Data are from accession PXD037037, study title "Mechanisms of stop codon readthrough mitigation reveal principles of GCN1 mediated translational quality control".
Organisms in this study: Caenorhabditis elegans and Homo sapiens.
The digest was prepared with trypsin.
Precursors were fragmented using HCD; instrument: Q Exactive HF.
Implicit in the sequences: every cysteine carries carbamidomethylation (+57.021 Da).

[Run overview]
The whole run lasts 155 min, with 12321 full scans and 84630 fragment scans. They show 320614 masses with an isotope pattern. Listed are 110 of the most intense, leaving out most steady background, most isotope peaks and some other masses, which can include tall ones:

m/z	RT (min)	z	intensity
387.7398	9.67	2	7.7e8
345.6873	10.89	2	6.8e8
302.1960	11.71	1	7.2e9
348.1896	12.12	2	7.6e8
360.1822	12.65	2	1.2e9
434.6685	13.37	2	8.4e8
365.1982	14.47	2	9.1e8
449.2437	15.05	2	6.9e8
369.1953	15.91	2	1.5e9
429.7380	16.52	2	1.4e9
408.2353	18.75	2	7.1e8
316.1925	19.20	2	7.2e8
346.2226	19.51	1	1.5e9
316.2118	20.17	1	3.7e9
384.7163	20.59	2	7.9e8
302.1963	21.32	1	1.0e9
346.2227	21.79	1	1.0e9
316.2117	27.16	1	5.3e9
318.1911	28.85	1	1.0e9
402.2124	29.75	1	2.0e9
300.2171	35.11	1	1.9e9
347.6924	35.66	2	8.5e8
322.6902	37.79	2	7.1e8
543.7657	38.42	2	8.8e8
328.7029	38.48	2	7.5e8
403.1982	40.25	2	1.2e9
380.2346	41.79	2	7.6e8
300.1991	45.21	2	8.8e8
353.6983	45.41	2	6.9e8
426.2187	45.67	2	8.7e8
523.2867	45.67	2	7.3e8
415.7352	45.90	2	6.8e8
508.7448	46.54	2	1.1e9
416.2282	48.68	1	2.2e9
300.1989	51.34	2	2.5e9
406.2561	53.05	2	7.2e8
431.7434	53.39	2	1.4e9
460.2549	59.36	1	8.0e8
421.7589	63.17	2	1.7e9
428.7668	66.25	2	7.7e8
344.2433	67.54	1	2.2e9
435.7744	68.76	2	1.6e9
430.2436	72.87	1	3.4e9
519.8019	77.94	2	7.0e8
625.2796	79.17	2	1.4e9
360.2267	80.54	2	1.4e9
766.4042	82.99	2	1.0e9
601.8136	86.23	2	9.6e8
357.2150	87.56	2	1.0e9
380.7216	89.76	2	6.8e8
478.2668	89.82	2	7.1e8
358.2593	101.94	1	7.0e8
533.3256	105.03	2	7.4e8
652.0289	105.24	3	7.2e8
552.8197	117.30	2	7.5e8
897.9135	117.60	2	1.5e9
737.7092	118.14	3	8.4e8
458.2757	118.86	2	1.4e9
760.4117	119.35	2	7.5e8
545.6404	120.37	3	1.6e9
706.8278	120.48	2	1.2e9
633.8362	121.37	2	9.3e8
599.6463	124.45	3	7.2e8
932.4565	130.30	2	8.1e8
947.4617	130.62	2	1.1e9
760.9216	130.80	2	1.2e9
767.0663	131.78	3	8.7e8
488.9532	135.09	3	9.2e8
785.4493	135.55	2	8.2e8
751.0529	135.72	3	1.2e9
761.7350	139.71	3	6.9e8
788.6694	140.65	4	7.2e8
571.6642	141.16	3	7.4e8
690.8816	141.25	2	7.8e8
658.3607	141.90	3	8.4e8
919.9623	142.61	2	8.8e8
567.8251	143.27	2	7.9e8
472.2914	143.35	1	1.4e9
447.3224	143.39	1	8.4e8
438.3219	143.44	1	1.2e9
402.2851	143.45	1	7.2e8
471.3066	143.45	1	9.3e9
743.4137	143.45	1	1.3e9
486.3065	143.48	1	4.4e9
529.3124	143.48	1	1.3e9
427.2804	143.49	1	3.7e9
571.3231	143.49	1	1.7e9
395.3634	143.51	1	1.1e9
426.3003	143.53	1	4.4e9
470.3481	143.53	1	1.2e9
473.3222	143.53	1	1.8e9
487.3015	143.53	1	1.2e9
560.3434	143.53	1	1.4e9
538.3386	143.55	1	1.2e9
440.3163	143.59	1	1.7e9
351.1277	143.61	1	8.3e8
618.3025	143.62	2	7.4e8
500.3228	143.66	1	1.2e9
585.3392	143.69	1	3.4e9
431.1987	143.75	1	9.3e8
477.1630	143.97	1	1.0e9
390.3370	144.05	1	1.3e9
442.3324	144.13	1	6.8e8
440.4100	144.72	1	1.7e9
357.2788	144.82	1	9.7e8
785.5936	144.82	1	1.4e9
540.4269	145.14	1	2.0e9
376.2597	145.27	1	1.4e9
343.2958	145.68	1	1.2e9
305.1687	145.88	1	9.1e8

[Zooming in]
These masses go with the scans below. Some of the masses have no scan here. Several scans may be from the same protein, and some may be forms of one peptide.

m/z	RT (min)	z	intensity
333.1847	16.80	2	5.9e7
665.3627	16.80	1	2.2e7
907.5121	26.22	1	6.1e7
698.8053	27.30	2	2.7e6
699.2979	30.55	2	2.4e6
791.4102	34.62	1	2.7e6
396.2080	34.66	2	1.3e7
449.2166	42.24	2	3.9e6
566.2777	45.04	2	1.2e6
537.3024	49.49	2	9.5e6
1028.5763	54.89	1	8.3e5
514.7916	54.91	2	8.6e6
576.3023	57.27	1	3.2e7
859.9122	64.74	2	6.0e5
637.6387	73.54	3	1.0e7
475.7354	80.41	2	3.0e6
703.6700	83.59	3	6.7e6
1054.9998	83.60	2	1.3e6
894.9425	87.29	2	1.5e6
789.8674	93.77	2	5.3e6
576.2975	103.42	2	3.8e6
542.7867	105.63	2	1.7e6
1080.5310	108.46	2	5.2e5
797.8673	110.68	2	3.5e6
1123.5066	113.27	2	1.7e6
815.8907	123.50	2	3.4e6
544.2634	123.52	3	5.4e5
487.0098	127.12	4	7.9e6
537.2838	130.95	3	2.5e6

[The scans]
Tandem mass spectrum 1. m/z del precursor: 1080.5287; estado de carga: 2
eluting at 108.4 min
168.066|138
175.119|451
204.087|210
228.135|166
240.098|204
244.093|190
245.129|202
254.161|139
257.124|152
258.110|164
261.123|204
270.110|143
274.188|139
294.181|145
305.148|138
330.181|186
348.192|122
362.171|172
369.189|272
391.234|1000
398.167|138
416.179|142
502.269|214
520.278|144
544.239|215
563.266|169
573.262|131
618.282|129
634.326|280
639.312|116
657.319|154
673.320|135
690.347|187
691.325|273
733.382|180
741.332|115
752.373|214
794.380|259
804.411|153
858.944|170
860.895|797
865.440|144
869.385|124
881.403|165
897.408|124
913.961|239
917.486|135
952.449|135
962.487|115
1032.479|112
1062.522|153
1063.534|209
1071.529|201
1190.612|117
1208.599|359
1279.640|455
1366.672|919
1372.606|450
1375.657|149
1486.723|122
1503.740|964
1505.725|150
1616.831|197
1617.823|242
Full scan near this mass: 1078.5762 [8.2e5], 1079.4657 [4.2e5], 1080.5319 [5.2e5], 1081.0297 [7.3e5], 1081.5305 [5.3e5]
Possible identities: {"GTEQQIHSAQYLLQQ[+0.9840]CVR": "85%", "GTEQQIHSAQYLLQ[+0.9840]QCVR": "10%"}
Too few site-determining ions to place the modification firmly.
Peak labels, assuming the first: 175.119: y1, 240.098: int EQ-H2O, 257.124: int QQ, 258.110: int EQ, 270.110: b3-H2O, 274.188: y2, 398.167: b4-H2O, 416.179: b4, 544.239: b5, 563.266: y4, 639.312: b6-H2O, 657.319: b6, 691.325: y5, 752.373: y12²⁺, 794.380: b7, 804.411: y6, 881.403: b8, 917.486: y7, 952.449: b9, 1063.534: y8-NH3, 1071.529: parent-H2O²⁺, 1208.599: y9, 1279.640: y10, 1366.672: y11, 1486.723: y12-NH3, 1503.740: y12, 1616.831: y13, 1617.823: y13 13C

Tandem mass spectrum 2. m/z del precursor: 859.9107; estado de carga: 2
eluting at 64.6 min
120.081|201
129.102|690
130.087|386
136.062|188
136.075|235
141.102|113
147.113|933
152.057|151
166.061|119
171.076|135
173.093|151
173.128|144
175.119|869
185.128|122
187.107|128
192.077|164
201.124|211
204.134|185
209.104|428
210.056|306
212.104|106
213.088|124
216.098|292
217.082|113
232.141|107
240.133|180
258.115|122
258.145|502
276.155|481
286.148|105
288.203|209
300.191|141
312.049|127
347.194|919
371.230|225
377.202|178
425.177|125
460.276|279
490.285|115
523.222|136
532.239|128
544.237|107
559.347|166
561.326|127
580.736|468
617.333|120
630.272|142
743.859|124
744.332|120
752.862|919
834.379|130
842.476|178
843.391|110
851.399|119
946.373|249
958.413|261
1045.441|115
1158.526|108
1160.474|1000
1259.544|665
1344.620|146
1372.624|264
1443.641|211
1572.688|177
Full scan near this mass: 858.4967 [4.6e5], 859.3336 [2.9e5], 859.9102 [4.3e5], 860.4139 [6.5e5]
Possible identities: {"VDERDVEDSDVIAEK": "99%"}
Peak labels: 129.102: y1-H2O, 130.087: y1-NH3, 147.113: y1, 185.128: int IA, 187.107: a2, 258.145: y2-H2O, 276.155: y2, 347.194: y3, 460.276: y4, 523.222: b9²⁺, 559.347: y5, 580.736: b10²⁺, 630.272: b11²⁺, 743.859: y13-H2O²⁺, 744.332: y13-NH3²⁺, 752.862: y13²⁺, 843.391: b7, 851.399: parent-NH3²⁺, 958.413: b8, 1045.441: b9, 1160.474: b10, 1259.544: b11, 1344.620: a12, 1372.624: b12, 1443.641: b13, 1572.688: b14

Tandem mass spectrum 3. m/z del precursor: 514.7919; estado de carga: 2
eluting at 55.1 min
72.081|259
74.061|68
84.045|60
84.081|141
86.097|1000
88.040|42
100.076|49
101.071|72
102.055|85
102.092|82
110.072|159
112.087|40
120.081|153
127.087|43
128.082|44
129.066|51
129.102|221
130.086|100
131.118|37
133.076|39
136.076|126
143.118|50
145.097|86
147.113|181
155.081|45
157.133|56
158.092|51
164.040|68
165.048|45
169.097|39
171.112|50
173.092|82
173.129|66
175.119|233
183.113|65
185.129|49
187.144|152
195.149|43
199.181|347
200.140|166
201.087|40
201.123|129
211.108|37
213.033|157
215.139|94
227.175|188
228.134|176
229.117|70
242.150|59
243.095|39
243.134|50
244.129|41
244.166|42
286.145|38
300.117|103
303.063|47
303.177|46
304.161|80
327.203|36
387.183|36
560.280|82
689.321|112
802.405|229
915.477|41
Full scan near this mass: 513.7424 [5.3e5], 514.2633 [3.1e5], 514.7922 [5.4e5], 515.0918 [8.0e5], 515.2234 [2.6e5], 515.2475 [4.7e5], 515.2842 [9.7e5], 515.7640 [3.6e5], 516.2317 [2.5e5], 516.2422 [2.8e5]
Possible identities: {"LLLEQEQR": "99%"}
Peak labels: 84.045: imm E-H2O, 86.097: imm L/I, 101.071: imm Q, 102.055: imm E, 112.087: imm R-NH3, 158.092: y1-NH3, 175.119: y1, 199.181: a2, 227.175: b2, 303.177: y2, 560.280: y4, 689.321: y5, 802.405: y6

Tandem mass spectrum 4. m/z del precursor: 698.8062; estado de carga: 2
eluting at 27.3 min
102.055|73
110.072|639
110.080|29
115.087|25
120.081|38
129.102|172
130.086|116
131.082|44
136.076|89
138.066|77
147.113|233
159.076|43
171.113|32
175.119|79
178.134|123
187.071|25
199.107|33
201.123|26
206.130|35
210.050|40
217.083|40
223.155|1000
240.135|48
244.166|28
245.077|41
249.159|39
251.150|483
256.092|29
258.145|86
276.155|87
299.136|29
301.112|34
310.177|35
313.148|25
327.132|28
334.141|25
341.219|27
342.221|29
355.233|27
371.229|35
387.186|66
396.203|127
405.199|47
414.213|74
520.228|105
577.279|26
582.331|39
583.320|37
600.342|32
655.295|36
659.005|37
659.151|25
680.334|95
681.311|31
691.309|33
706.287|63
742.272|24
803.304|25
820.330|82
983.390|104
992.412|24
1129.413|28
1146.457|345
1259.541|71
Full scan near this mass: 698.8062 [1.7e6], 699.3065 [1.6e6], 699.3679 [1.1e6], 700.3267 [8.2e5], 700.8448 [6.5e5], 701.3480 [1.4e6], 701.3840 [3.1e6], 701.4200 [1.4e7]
Possible identities: {"HIYYNGEDEEK": "99%"}
Peak labels: 102.055: imm E, 110.072: imm H, 129.102: y1-H2O, 130.086: y1-NH3, 136.076: imm Y, 147.113: y1, 159.076: int GE-CO, 187.071: int GE, 217.083: int ED-CO, 223.155: a2, 245.077: int ED, 251.150: b2, 258.145: y2-H2O, 276.155: y2, 299.136: int YY-CO, 301.112: int NGE, 327.132: int YY, 387.186: y3-H2O, 396.203: b3-H2O, 405.199: y3, 414.213: b3, 520.228: y4, 577.279: b4, 706.287: y6, 803.304: y7-NH3, 820.330: y7, 983.390: y8, 992.412: b8, 1146.457: y9, 1259.541: y10

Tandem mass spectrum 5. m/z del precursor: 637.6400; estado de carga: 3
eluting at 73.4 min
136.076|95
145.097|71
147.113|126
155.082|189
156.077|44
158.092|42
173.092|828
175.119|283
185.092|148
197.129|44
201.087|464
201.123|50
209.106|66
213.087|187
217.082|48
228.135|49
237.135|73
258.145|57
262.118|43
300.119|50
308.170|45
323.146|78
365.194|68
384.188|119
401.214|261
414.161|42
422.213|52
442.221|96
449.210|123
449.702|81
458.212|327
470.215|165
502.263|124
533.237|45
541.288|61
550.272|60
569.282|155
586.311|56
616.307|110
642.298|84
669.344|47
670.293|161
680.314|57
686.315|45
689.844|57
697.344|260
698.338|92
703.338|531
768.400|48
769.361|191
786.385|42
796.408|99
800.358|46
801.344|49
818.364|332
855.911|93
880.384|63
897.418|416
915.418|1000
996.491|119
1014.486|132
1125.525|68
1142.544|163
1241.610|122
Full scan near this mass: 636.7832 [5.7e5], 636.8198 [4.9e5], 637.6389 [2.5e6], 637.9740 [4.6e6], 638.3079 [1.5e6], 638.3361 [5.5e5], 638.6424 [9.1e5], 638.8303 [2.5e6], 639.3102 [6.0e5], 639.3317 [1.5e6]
Possible identities: {"AEFNAHVQVPDSNTPER": "99%"}
Peak labels: 158.092: y1-NH3, 173.092: a2, 175.119: y1, 185.092: int PD-CO, 197.129: int VP, 201.087: b2, 209.106: int AH, 213.087: int PD, 228.135: int VQ, 237.135: int HV, 262.118: int FN, 300.119: int PDS, 308.170: int AHV, 323.146: int NAH, 365.194: int HVQ, 384.188: y3-NH3, 401.214: y3, 414.161: int PDSN, 422.213: int NAHV, 449.210: b8²⁺, 449.702: y8-NH3²⁺, 458.212: y8²⁺, 470.215: int FNAH, 502.263: y4, 533.237: b5, 616.307: y5, 642.298: a6, 670.293: b6, 686.315: y6-NH3, 689.844: y12²⁺, 703.338: y6, 769.361: b7, 800.358: y7-H2O, 801.344: y7-NH3, 818.364: y7, 855.911: y15²⁺, 897.418: b8, 915.418: y8, 996.491: b9, 1014.486: y9, 1125.525: y10-NH3, 1142.544: y10, 1241.610: y11

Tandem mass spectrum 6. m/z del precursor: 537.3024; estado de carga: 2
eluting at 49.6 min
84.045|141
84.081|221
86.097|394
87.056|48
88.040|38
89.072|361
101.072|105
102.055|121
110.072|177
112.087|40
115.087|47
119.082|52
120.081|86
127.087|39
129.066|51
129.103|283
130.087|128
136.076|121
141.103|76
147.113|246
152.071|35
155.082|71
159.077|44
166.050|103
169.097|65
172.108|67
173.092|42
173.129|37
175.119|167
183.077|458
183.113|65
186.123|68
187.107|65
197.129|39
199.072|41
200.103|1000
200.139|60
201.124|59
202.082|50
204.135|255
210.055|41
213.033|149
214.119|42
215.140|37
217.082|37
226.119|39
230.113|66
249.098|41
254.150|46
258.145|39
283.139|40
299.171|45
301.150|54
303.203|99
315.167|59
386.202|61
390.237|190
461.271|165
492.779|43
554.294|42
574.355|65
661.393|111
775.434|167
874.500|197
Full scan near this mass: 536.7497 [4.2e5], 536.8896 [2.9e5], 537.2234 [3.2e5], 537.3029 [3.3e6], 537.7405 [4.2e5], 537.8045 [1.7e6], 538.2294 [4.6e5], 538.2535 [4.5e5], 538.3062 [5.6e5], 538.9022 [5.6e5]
Possible identities: {"AQVNSLASVGK": "99%"}
Peak labels: 84.045: imm Q-NH3, 84.081: imm K-NH3, 86.097: imm L/I, 87.056: imm N, 101.072: imm Q, 129.103: y1-H2O, 130.087: y1-NH3, 147.113: y1, 159.077: int AS, 172.108: a2, 173.129: int SL-CO, 183.077: b2-NH3, 183.113: int SL-H2O, 186.123: y2-H2O, 187.107: y2-NH3, 200.103: b2, 201.124: int SL, 202.082: int NS, 204.135: y2, 214.119: int VN, 258.145: int ASV, 283.139: int VNS-H2O, 299.171: b3, 301.150: int VNS, 303.203: y3, 315.167: int NSL, 386.202: int NSLA, 390.237: y4, 461.271: y5, 492.779: y10-H2O²⁺, 574.355: y6, 661.393: y7, 775.434: y8, 874.500: y9

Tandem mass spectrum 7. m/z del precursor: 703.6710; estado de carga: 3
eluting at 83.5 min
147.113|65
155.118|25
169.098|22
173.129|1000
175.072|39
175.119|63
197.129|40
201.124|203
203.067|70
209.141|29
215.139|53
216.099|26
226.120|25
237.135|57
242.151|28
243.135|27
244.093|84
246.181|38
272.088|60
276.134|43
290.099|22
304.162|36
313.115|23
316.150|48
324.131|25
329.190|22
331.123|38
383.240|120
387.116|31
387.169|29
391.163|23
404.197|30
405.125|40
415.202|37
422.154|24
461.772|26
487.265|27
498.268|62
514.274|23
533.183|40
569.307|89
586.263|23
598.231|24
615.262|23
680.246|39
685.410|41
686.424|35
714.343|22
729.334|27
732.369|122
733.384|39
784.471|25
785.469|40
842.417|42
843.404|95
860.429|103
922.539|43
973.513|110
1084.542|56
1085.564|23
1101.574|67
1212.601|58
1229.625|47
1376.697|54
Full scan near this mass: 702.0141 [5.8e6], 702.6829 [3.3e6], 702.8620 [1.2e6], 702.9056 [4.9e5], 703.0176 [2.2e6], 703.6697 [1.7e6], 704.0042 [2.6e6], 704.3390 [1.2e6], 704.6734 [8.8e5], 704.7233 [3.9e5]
Possible identities: {"TVDSSDQFQQIQYADHVK": "99%"}
Peak labels: 147.113: y1, 173.129: a2, 175.072: int SS, 201.124: b2, 203.067: int DS, 209.141: int HV-CO, 216.099: int DQ-CO, 237.135: int HV, 242.151: int QI, 244.093: int DQ, 246.181: y2, 272.088: int DSS-H2O, 276.134: int QF, 290.099: int DSS, 313.115: int SDQ-H2O, 316.150: b3, 324.131: int ADH, 331.123: int SDQ, 383.240: y3, 391.163: int DQF, 405.125: int DSSD, 487.265: y8²⁺, 498.268: y4, 569.307: y5, 732.369: y6, 842.417: y7-H2O, 843.404: y7-NH3, 860.429: y7, 973.513: y8, 1084.542: y9-NH3, 1101.574: y9, 1212.601: y10-NH3, 1229.625: y10, 1376.697: y11

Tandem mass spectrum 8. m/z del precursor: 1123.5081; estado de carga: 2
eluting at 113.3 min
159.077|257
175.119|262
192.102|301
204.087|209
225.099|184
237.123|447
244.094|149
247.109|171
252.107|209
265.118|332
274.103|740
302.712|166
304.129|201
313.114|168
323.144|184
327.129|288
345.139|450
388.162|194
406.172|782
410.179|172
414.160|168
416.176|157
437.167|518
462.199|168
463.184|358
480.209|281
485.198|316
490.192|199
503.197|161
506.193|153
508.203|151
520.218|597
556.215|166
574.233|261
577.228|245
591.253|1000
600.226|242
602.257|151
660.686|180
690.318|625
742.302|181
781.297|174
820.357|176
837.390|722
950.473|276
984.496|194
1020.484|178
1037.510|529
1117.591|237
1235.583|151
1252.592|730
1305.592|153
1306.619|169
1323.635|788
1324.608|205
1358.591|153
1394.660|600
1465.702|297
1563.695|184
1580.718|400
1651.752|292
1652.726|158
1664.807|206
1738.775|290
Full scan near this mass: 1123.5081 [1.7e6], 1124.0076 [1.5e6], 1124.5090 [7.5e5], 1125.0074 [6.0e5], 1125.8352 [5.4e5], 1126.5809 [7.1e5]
Possible identities: {"YTGDASADAAASQSLFVANHSY": "99%"}
Peak labels: 159.077: int TG, 225.099: int HS, 237.123: a2, 244.094: int GDA, 247.109: b2-H2O, 252.107: int NH, 265.118: b2, 274.103: int TGD, 304.129: b3-H2O, 323.144: int ANH, 345.139: int TGDA, 388.162: y3-H2O, 406.172: y3, 410.179: int ANHS, 437.167: b4, 480.209: a5, 490.192: b5-H2O, 508.203: b5, 520.218: y4, 574.233: y5-NH3, 577.228: b6-H2O, 591.253: y5, 690.318: y6, 781.297: b8, 820.357: y7-NH3, 837.390: y7, 950.473: y8, 1020.484: y9-NH3, 1037.510: y9, 1235.583: y11-NH3, 1252.592: y11, 1306.619: y12-NH3, 1323.635: y12, 1394.660: y13, 1465.702: y14, 1563.695: y15-NH3, 1580.718: y15, 1651.752: y16, 1738.775: y17

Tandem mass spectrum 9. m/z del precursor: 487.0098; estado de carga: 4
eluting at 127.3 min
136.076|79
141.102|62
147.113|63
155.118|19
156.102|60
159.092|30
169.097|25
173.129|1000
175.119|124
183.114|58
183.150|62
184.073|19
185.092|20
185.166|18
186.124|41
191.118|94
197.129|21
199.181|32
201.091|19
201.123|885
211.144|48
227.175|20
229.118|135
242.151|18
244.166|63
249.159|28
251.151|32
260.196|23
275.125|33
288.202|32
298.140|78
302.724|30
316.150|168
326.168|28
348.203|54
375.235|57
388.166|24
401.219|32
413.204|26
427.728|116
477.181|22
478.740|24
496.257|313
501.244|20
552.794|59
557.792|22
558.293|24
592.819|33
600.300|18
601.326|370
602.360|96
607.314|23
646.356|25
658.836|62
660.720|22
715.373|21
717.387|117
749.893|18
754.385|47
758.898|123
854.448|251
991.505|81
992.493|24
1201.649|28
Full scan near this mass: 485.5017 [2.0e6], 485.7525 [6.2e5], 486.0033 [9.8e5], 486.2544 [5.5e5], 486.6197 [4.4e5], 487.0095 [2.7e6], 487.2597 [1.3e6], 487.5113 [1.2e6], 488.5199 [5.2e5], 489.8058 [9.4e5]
Possible identities: {"SIDISLDPLHHDNLSIR": "99%"}
Peak labels: 173.129: a2, 175.119: y1, 183.114: b2-H2O, 183.150: int PL-CO, 201.123: b2, 211.144: int PL, 229.118: int ID, 251.151: int LH, 275.125: int HH, 288.202: y2, 298.140: b3-H2O, 316.150: b3, 348.203: int PLH, 375.235: y3, 401.219: y10³⁺, 413.204: int SLDP, 427.728: y7²⁺, 496.257: y8²⁺, 552.794: y9²⁺, 601.326: y10²⁺, 602.360: y5, 658.836: y11²⁺, 717.387: y6, 749.893: y13-H2O²⁺, 758.898: y13²⁺, 854.448: y7, 991.505: y8, 1201.649: y10

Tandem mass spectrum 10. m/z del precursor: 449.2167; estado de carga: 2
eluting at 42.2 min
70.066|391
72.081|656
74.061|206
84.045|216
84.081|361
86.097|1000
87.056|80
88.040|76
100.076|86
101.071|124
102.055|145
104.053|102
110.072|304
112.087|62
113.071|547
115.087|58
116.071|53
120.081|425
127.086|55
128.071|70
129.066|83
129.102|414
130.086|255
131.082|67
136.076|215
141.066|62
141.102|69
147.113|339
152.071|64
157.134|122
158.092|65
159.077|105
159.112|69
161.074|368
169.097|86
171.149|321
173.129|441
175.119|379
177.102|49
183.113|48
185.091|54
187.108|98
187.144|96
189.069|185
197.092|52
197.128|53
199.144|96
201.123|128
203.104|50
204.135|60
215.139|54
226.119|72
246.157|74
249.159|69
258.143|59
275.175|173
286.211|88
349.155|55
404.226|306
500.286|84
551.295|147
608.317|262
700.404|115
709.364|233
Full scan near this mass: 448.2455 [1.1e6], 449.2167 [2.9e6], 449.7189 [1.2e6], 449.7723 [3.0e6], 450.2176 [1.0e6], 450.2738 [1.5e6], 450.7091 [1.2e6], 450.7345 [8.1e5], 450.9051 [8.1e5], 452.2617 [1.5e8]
Possible identities: {"GMTGFGTAR": "99%"}
Peak labels: 74.061: imm T, 104.053: imm M, 112.087: imm R-NH3, 120.081: imm F, 158.092: y1-NH3, 161.074: a2, 175.119: y1, 189.069: b2, 246.157: y2, 404.226: y4, 551.295: y5, 608.317: y6, 709.364: y7

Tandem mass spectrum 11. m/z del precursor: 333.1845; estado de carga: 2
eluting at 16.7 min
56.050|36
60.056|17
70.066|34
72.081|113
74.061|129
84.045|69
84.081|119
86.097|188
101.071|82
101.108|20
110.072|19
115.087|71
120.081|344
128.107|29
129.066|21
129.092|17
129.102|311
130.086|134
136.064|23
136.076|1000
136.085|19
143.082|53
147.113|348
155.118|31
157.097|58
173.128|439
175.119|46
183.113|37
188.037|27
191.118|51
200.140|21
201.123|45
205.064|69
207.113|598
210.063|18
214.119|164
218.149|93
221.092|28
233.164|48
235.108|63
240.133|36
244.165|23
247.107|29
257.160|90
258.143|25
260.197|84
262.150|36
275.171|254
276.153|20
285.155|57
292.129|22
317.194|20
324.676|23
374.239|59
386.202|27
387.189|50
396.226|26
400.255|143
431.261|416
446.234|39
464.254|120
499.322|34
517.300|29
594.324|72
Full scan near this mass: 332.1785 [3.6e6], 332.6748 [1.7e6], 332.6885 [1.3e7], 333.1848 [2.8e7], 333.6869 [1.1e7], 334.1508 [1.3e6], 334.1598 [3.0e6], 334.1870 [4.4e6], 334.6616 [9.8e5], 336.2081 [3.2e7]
Possible identities: {"AYGVGAK": "99%"}
Peak labels: 72.081: imm V, 84.081: imm K-NH3, 101.071: int GA-CO, 101.108: imm K, 129.066: int GA, 129.102: y1-H2O, 130.086: y1-NH3, 136.076: imm Y, 147.113: y1, 157.097: int GV, 200.140: y2-H2O, 201.123: y2-NH3, 207.113: a2, 214.119: int GVG, 218.149: y2, 221.092: int YG, 235.108: b2, 257.160: y3-H2O, 258.143: y3-NH3, 275.171: y3, 285.155: int GVGA, 292.129: b3, 374.239: y4, 431.261: y5, 594.324: y6

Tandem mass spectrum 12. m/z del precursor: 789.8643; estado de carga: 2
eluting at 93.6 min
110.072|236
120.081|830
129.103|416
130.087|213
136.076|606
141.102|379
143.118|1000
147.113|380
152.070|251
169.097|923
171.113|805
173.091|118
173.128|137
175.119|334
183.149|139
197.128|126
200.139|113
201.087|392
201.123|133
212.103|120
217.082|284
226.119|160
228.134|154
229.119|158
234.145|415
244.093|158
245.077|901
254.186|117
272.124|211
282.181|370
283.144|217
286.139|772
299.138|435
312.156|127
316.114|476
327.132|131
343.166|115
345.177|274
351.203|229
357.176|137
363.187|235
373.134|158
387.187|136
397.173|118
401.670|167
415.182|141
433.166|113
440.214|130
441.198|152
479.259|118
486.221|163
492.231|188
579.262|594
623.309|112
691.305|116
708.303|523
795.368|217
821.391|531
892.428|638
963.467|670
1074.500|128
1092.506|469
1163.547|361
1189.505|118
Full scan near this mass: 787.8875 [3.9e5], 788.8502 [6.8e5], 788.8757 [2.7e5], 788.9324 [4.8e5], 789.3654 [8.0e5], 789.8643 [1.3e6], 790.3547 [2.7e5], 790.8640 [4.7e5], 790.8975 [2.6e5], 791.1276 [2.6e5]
Possible identities: unassigned
Several fragments fit a peptide of similar m/z: GLDEAEAALESEESK/2 at m/z 789.37, with 147.113: y1, 171.113: b2, 234.145: y2, 286.139: b3, 363.187: y3, 415.182: b4, 486.221: b5, 492.231: y4, 579.262: y5, 708.303: y6, 821.391: y7, 892.428: y8, 963.467: y9, 1092.506: y10, 1163.547: y11

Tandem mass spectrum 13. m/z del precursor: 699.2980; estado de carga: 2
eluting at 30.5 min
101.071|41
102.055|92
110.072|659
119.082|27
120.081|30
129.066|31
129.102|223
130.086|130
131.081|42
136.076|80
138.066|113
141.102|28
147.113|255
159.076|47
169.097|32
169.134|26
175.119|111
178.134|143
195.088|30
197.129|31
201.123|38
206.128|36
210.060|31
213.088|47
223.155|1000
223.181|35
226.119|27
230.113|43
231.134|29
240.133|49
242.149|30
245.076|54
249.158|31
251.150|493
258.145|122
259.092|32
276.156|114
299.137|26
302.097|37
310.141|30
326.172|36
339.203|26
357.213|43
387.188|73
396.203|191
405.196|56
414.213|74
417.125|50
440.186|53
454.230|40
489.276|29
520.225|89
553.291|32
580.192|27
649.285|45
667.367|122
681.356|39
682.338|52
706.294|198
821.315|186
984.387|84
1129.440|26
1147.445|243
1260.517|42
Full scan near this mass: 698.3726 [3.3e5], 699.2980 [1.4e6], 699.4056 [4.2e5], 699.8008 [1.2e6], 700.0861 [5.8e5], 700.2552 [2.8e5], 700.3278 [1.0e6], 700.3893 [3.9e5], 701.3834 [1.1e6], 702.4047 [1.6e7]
Against scan 4, this peptide measures about 0.98 Da heavier. Shared peaks include scan 4's b2, b3, y1, y2, y3, y4 and y6. Shifted by that mass: that scan's y7 to 821.315, y8 to 984.387, y9 to 1147.445, y10 to 1260.517.
Possible identities: {"HIYYN[+0.9840]GEDEEK": "99%"}
Peak labels: 102.055: imm E, 110.072: imm H, 129.102: y1-H2O, 130.086: y1-NH3, 136.076: imm Y, 147.113: y1, 223.155: a2, 245.076: int ED, 251.150: b2, 258.145: y2-H2O, 259.092: int EE, 276.156: y2, 302.097: int N[+0.9840]GE, 387.188: y3-H2O, 396.203: b3-H2O, 405.196: y3, 414.213: b3, 417.125: int N[+0.9840]GED, 520.225: y4, 706.294: y6, 821.315: y7, 984.387: y8, 1129.440: y9-H2O, 1147.445: y9, 1260.517: y10

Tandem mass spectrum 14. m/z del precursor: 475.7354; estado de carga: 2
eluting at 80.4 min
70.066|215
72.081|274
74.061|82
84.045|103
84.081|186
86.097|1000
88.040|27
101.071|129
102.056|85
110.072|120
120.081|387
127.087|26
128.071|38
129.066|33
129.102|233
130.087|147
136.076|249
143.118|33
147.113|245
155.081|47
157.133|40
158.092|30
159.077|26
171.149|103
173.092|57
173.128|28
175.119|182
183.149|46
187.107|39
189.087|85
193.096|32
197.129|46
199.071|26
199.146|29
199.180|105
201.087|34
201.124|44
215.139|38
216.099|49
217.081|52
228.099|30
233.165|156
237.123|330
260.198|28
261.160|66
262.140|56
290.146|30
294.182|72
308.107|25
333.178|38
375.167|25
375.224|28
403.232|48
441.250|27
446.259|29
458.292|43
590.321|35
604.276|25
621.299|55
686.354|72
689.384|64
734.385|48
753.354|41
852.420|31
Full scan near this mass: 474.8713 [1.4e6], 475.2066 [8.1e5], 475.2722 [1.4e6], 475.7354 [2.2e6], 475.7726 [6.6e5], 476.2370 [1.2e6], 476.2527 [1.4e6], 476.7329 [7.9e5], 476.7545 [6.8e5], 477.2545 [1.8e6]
Possible identities: {"TYGTSFFK": "95%"}
Peak labels: 74.061: a1, 84.081: imm K-NH3, 120.081: imm F, 129.102: y1-H2O, 130.087: y1-NH3, 136.076: imm Y, 147.113: y1, 237.123: a2, 294.182: y2, 441.250: y3, 686.354: y6

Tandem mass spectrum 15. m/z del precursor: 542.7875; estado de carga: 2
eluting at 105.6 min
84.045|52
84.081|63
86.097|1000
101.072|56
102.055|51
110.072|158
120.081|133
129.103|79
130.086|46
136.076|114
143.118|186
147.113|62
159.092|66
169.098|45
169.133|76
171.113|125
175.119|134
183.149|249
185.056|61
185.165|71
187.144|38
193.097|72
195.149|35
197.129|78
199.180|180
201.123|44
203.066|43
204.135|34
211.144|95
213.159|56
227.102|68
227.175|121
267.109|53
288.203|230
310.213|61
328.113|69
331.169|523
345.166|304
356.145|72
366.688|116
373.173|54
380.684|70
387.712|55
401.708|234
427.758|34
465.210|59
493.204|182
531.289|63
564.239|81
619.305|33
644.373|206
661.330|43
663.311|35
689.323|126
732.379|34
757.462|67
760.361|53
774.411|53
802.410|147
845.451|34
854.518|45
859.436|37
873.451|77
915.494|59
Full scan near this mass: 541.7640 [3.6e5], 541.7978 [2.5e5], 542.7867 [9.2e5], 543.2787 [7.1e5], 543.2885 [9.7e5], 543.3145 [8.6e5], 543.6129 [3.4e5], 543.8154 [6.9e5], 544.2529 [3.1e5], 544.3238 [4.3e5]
Possible identities: {"DDPILQDLR": "99%"}
Peak labels: 84.045: imm Q-NH3, 86.097: imm L/I, 101.072: imm Q, 175.119: y1, 203.066: a2, 288.203: y2, 328.113: b3, 427.758: y7²⁺, 531.289: y4, 644.373: y5, 757.462: y6, 854.518: y7

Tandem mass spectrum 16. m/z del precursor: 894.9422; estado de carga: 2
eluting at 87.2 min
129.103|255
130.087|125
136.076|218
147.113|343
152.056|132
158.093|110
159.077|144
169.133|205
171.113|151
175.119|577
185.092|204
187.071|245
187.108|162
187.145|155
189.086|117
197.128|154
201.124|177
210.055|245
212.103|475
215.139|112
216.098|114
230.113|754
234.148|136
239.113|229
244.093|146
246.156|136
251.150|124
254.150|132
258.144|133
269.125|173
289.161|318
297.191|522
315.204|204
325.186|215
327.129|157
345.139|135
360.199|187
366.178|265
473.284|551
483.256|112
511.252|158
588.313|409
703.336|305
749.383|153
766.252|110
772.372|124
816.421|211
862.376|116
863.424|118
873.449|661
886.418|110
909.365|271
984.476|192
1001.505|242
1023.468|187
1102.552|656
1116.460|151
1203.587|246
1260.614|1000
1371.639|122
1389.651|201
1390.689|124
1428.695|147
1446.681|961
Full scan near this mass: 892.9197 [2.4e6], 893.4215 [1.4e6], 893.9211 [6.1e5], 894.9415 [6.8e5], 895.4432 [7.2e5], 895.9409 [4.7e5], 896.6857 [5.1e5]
Possible identities: {"AGTIGEGTTQGLDDLNAR": "99%"}
Peak labels: 158.093: y1-NH3, 159.077: int GT, 171.113: int IG, 175.119: y1, 187.071: int GE, 187.145: int TI-CO, 197.128: int TI-H2O, 212.103: b3-H2O, 215.139: int TI, 230.113: b3, 244.093: int GEG, 246.156: y2, 325.186: b4-H2O, 345.139: int GEGT, 360.199: y3, 473.284: y4, 511.252: b6-H2O, 588.313: y5, 703.336: y6, 816.421: y7, 873.449: y8, 886.418: parent-NH3²⁺, 984.476: y9-NH3, 1001.505: y9, 1102.552: y10, 1203.587: y11, 1260.614: y12, 1371.639: y13-H2O, 1389.651: y13, 1446.681: y14

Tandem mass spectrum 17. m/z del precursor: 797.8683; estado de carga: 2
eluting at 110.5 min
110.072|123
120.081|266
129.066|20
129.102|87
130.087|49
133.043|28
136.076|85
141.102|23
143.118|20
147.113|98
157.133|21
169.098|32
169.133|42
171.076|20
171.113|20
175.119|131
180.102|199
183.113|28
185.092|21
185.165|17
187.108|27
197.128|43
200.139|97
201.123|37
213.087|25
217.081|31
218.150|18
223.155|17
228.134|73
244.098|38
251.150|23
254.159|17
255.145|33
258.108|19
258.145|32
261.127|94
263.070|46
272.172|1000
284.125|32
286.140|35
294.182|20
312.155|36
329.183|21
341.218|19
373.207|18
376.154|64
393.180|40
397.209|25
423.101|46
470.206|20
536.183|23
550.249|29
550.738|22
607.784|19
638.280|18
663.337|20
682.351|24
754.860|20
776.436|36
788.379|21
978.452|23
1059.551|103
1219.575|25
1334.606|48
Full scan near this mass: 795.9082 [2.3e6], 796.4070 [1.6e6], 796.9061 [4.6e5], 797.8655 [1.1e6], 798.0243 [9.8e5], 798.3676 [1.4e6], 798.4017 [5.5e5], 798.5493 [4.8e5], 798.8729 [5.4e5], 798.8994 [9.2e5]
Possible identities: {"IM[+15.9949]DCPADLIYDPR": "99%"}
Peak labels: 133.043: imm C(cam), 136.076: imm Y, 141.102: int PA-CO, 169.098: int PA, 175.119: y1, 185.092: int DP-CO, 197.128: b2-CH4SO, 213.087: int DP, 255.145: y2-NH3, 261.127: b2, 263.070: int M[+15.9949]D, 272.172: y2, 284.125: int PAD, 312.155: b3-CH4SO, 376.154: b3, 397.209: int PADL, 423.101: int M[+15.9949]DC, 536.183: b4, 663.337: y5, 776.436: y6, 1059.551: y9, 1219.575: y10, 1334.606: y11

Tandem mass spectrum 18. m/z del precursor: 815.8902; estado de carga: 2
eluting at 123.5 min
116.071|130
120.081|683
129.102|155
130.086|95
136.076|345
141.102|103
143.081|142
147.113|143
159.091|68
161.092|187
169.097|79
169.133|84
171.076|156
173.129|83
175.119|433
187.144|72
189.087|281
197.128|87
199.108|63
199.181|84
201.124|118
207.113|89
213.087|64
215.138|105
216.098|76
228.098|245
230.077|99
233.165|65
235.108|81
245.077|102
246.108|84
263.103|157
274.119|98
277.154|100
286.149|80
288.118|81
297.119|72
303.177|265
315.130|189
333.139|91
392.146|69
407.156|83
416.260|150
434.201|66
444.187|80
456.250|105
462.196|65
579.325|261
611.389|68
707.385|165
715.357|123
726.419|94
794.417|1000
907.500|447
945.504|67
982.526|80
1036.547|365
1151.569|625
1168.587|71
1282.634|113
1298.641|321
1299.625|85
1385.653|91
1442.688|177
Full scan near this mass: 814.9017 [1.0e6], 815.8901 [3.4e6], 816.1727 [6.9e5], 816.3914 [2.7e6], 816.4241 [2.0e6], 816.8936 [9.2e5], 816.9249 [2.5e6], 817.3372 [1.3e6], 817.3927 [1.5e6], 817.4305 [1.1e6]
Possible identities: {"STGSFDEISQYIQR": "99%"}
Peak labels: 120.081: imm F, 136.076: imm Y, 161.092: a2, 171.076: b2-H2O, 173.129: int IS-CO, 175.119: y1, 189.087: b2, 201.124: int IS, 207.113: int SF-CO, 216.098: int SQ, 228.098: b3-H2O, 235.108: int SF, 245.077: int DE, 246.108: b3, 263.103: int FD, 277.154: int YI, 286.149: y2-NH3, 303.177: y2, 315.130: b4-H2O, 333.139: b4, 392.146: int FDE, 407.156: int GSFD, 416.260: y3, 462.196: b5-H2O, 579.325: y4, 707.385: y5, 794.417: y6, 907.500: y7, 1036.547: y8, 1151.569: y9, 1298.641: y10, 1442.688: y12

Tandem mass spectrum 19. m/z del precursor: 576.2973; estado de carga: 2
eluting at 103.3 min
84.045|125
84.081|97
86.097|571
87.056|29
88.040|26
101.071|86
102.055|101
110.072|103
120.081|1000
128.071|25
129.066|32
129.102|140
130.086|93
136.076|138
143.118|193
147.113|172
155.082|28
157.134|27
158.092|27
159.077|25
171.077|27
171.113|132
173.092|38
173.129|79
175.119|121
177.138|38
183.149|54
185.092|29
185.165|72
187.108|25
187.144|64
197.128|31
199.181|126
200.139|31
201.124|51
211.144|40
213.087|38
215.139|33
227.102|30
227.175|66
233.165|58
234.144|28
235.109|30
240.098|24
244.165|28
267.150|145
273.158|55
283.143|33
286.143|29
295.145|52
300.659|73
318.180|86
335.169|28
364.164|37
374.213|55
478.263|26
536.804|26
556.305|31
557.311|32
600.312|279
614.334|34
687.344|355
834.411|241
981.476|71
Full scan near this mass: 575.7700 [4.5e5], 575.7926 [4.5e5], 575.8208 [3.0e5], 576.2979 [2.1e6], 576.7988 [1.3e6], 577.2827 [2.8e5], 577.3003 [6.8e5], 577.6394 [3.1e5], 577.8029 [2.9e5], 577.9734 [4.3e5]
Possible identities: {"GLFFSPEQAR": "99%"}
Peak labels: 84.045: imm E-H2O, 86.097: imm L/I, 101.071: imm Q, 102.055: imm E, 120.081: imm F, 143.118: a2, 158.092: y1-NH3, 171.113: b2, 175.119: y1, 185.092: int SP, 227.102: int PE, 235.109: int FS, 267.150: int FF-CO, 295.145: int FF, 300.659: y5²⁺, 318.180: b3, 335.169: y6-H2O²⁺, 374.213: y3, 600.312: y5, 687.344: y6, 834.411: y7, 981.476: y8

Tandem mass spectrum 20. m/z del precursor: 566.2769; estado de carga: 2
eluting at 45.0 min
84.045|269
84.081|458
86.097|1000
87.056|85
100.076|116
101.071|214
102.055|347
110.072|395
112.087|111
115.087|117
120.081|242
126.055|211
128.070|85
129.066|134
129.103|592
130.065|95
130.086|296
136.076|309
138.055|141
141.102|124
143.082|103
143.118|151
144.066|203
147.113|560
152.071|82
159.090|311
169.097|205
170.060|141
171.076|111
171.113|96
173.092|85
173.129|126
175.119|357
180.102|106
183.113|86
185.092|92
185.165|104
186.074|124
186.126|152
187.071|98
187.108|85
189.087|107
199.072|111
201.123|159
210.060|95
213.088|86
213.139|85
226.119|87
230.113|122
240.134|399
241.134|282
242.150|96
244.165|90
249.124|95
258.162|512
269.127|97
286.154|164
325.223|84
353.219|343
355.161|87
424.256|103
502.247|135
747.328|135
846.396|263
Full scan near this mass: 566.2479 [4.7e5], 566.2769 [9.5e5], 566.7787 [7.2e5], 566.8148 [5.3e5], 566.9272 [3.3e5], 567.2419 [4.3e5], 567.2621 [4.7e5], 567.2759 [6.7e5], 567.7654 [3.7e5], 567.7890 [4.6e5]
Possible identities: {"WVVDDNQQK": "90%"}
Peak labels: 84.045: imm Q-NH3, 84.081: imm K-NH3, 87.056: imm N, 101.071: imm Q, 129.103: y1-H2O, 130.086: y1-NH3, 147.113: y1, 159.090: imm W, 258.162: a2, 286.154: b2, 747.328: y6, 846.396: y7

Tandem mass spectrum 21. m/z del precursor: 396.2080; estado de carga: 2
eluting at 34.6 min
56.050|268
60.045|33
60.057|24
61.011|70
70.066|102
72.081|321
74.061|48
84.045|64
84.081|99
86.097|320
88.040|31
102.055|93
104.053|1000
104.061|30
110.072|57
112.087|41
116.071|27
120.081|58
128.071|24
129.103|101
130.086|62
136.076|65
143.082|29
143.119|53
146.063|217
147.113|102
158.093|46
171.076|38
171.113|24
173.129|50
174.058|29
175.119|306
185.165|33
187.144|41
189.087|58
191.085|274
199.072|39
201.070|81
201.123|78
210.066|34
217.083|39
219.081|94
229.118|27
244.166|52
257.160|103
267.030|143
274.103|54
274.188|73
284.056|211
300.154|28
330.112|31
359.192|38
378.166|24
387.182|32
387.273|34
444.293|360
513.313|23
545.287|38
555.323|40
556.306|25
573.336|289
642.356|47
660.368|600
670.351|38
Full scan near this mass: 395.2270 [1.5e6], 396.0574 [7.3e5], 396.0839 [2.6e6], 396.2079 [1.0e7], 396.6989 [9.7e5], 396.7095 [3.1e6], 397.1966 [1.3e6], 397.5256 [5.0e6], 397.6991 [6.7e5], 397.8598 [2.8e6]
Possible identities: {"MSEGIVR": "99%"}
Peak labels: 60.045: imm S, 72.081: imm V, 84.045: imm E-H2O, 86.097: imm L/I, 102.055: imm E, 104.053: imm M, 112.087: imm R-NH3, 143.119: int GI-CO, 158.093: y1-NH3, 171.113: int GI, 175.119: y1, 189.087: int SE-CO, 191.085: a2, 199.072: int SE-H2O, 201.070: b2-H2O, 217.083: int SE, 219.081: b2, 257.160: y2-NH3, 274.103: int SEG, 274.188: y2, 300.154: int EGI, 330.112: b3-H2O, 387.273: y3, 444.293: y4, 555.323: y5-H2O, 556.306: y5-NH3, 573.336: y5, 642.356: y6-H2O, 660.368: y6

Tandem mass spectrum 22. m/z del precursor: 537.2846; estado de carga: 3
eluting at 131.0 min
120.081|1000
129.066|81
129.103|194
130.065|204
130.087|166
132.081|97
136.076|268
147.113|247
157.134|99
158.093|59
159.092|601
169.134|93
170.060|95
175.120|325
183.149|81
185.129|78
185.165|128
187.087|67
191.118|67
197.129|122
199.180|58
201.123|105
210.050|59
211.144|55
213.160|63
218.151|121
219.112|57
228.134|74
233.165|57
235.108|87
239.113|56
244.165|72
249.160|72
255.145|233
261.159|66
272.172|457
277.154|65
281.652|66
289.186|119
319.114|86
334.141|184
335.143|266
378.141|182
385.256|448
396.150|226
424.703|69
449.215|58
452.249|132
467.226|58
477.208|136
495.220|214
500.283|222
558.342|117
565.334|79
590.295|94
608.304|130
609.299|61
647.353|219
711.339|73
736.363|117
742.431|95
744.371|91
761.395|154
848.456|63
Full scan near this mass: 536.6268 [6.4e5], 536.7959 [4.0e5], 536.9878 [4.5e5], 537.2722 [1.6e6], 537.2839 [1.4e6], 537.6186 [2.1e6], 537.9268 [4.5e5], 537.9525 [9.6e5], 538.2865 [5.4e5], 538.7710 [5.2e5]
Possible identities: {"EEHVLQLNFDIPR": "99%"}
Peak labels: 120.081: imm F, 158.093: y1-NH3, 175.120: y1, 183.149: int IP-CO, 185.165: int VL-CO, 211.144: int IP, 213.160: int VL, 228.134: int LN, 255.145: y2-NH3, 272.172: y2, 378.141: b3-H2O, 385.256: y3, 396.150: b3, 467.226: a4, 477.208: b4-H2O, 495.220: b4, 500.283: y4, 590.295: b5-H2O, 608.304: b5, 647.353: y5, 736.363: b6, 744.371: y6-NH3, 761.395: y6

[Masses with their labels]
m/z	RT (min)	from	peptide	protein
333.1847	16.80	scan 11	AYGVGAK	F-ATPase gamma subunit (Q95XJ0)
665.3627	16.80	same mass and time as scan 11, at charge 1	AYGVGAK	F-ATPase gamma subunit (Q95XJ0)
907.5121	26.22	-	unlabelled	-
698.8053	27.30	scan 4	HIYYNGEDEEK	sptl-1
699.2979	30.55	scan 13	HIYYN[+0.9840]GEDEEK	sptl-1
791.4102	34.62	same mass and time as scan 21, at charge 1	MSEGIVR	unc-87
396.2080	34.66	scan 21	MSEGIVR	unc-87
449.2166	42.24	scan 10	GMTGFGTAR	unc-87
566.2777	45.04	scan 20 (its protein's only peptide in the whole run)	WVVDDNQQK	aakb-1 (rests on one peptide)
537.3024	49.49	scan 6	AQVNSLASVGK	aldo-1
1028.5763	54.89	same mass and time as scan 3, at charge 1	LLLEQEQR	sptl-1
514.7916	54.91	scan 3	LLLEQEQR	sptl-1
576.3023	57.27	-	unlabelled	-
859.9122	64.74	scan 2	VDERDVEDSDVIAEK	abt-4
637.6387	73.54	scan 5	AEFNAHVQVPDSNTPER	hrpk-1
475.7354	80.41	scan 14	TYGTSFFK	abt-4
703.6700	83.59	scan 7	TVDSSDQFQQIQYADHVK	abt-4
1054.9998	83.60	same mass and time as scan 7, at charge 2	TVDSSDQFQQIQYADHVK	abt-4
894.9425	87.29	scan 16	AGTIGEGTTQGLDDLNAR	aldo-1
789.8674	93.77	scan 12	unlabelled	-
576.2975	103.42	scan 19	GLFFSPEQAR	cpg-1
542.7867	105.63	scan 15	DDPILQDLR	abt-4
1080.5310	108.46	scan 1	GTEQQIHSAQYLLQQ[+0.9840]CVR (site uncertain)	hrpk-1
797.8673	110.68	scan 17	IM[+15.9949]DCPADLIYDPR	cpg-1
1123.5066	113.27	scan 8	YTGDASADAAASQSLFVANHSY	aldo-1
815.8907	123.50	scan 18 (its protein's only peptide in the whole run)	STGSFDEISQYIQR	ssna-1 (rests on one peptide)
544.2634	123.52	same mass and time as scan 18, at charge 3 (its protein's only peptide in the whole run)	STGSFDEISQYIQR	ssna-1 (rests on one peptide)
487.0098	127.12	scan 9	SIDISLDPLHHDNLSIR	mrpl-53
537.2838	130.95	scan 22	EEHVLQLNFDIPR	abt-4

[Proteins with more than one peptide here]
- Scans 1 and 5: 2 peptides of Heterogeneous nuclear ribonucleoprotein K homolog (hrpk-1, P91277). These scans cover residues 77-93 and 367-384 of its 397 residues.
- Scans 2, 7, 14, 15 and 22: 5 peptides of ABC transporter domain-containing protein (abt-4, Q9TXV8). These scans cover residues 555-572, 592-599, 930-938, 1422-1436 and 1705-1717 of its 1802 residues.
- Scans 3, 4 and 13: 2 peptides of Serine palmitoyltransferase 1 (sptl-1, P91079). These scans cover residues 208-215 and 386-396 of its 458 residues.
- Scans 6, 8 and 16: 3 peptides of Fructose-bisphosphate aldolase 1 (aldo-1, P54216). These scans cover residues 117-134 and 334-366 of its 366 residues.
- Scans 10 and 21: 2 peptides of Protein unc-87 (unc-87, P37806). These scans cover residues 333-339 and 398-406 of its 565 residues.
- Scans 17 and 19: 2 peptides of Chondroitin proteoglycan 1 (cpg-1, Q17802). These scans cover residues 88-100 and 557-566 of its 584 residues.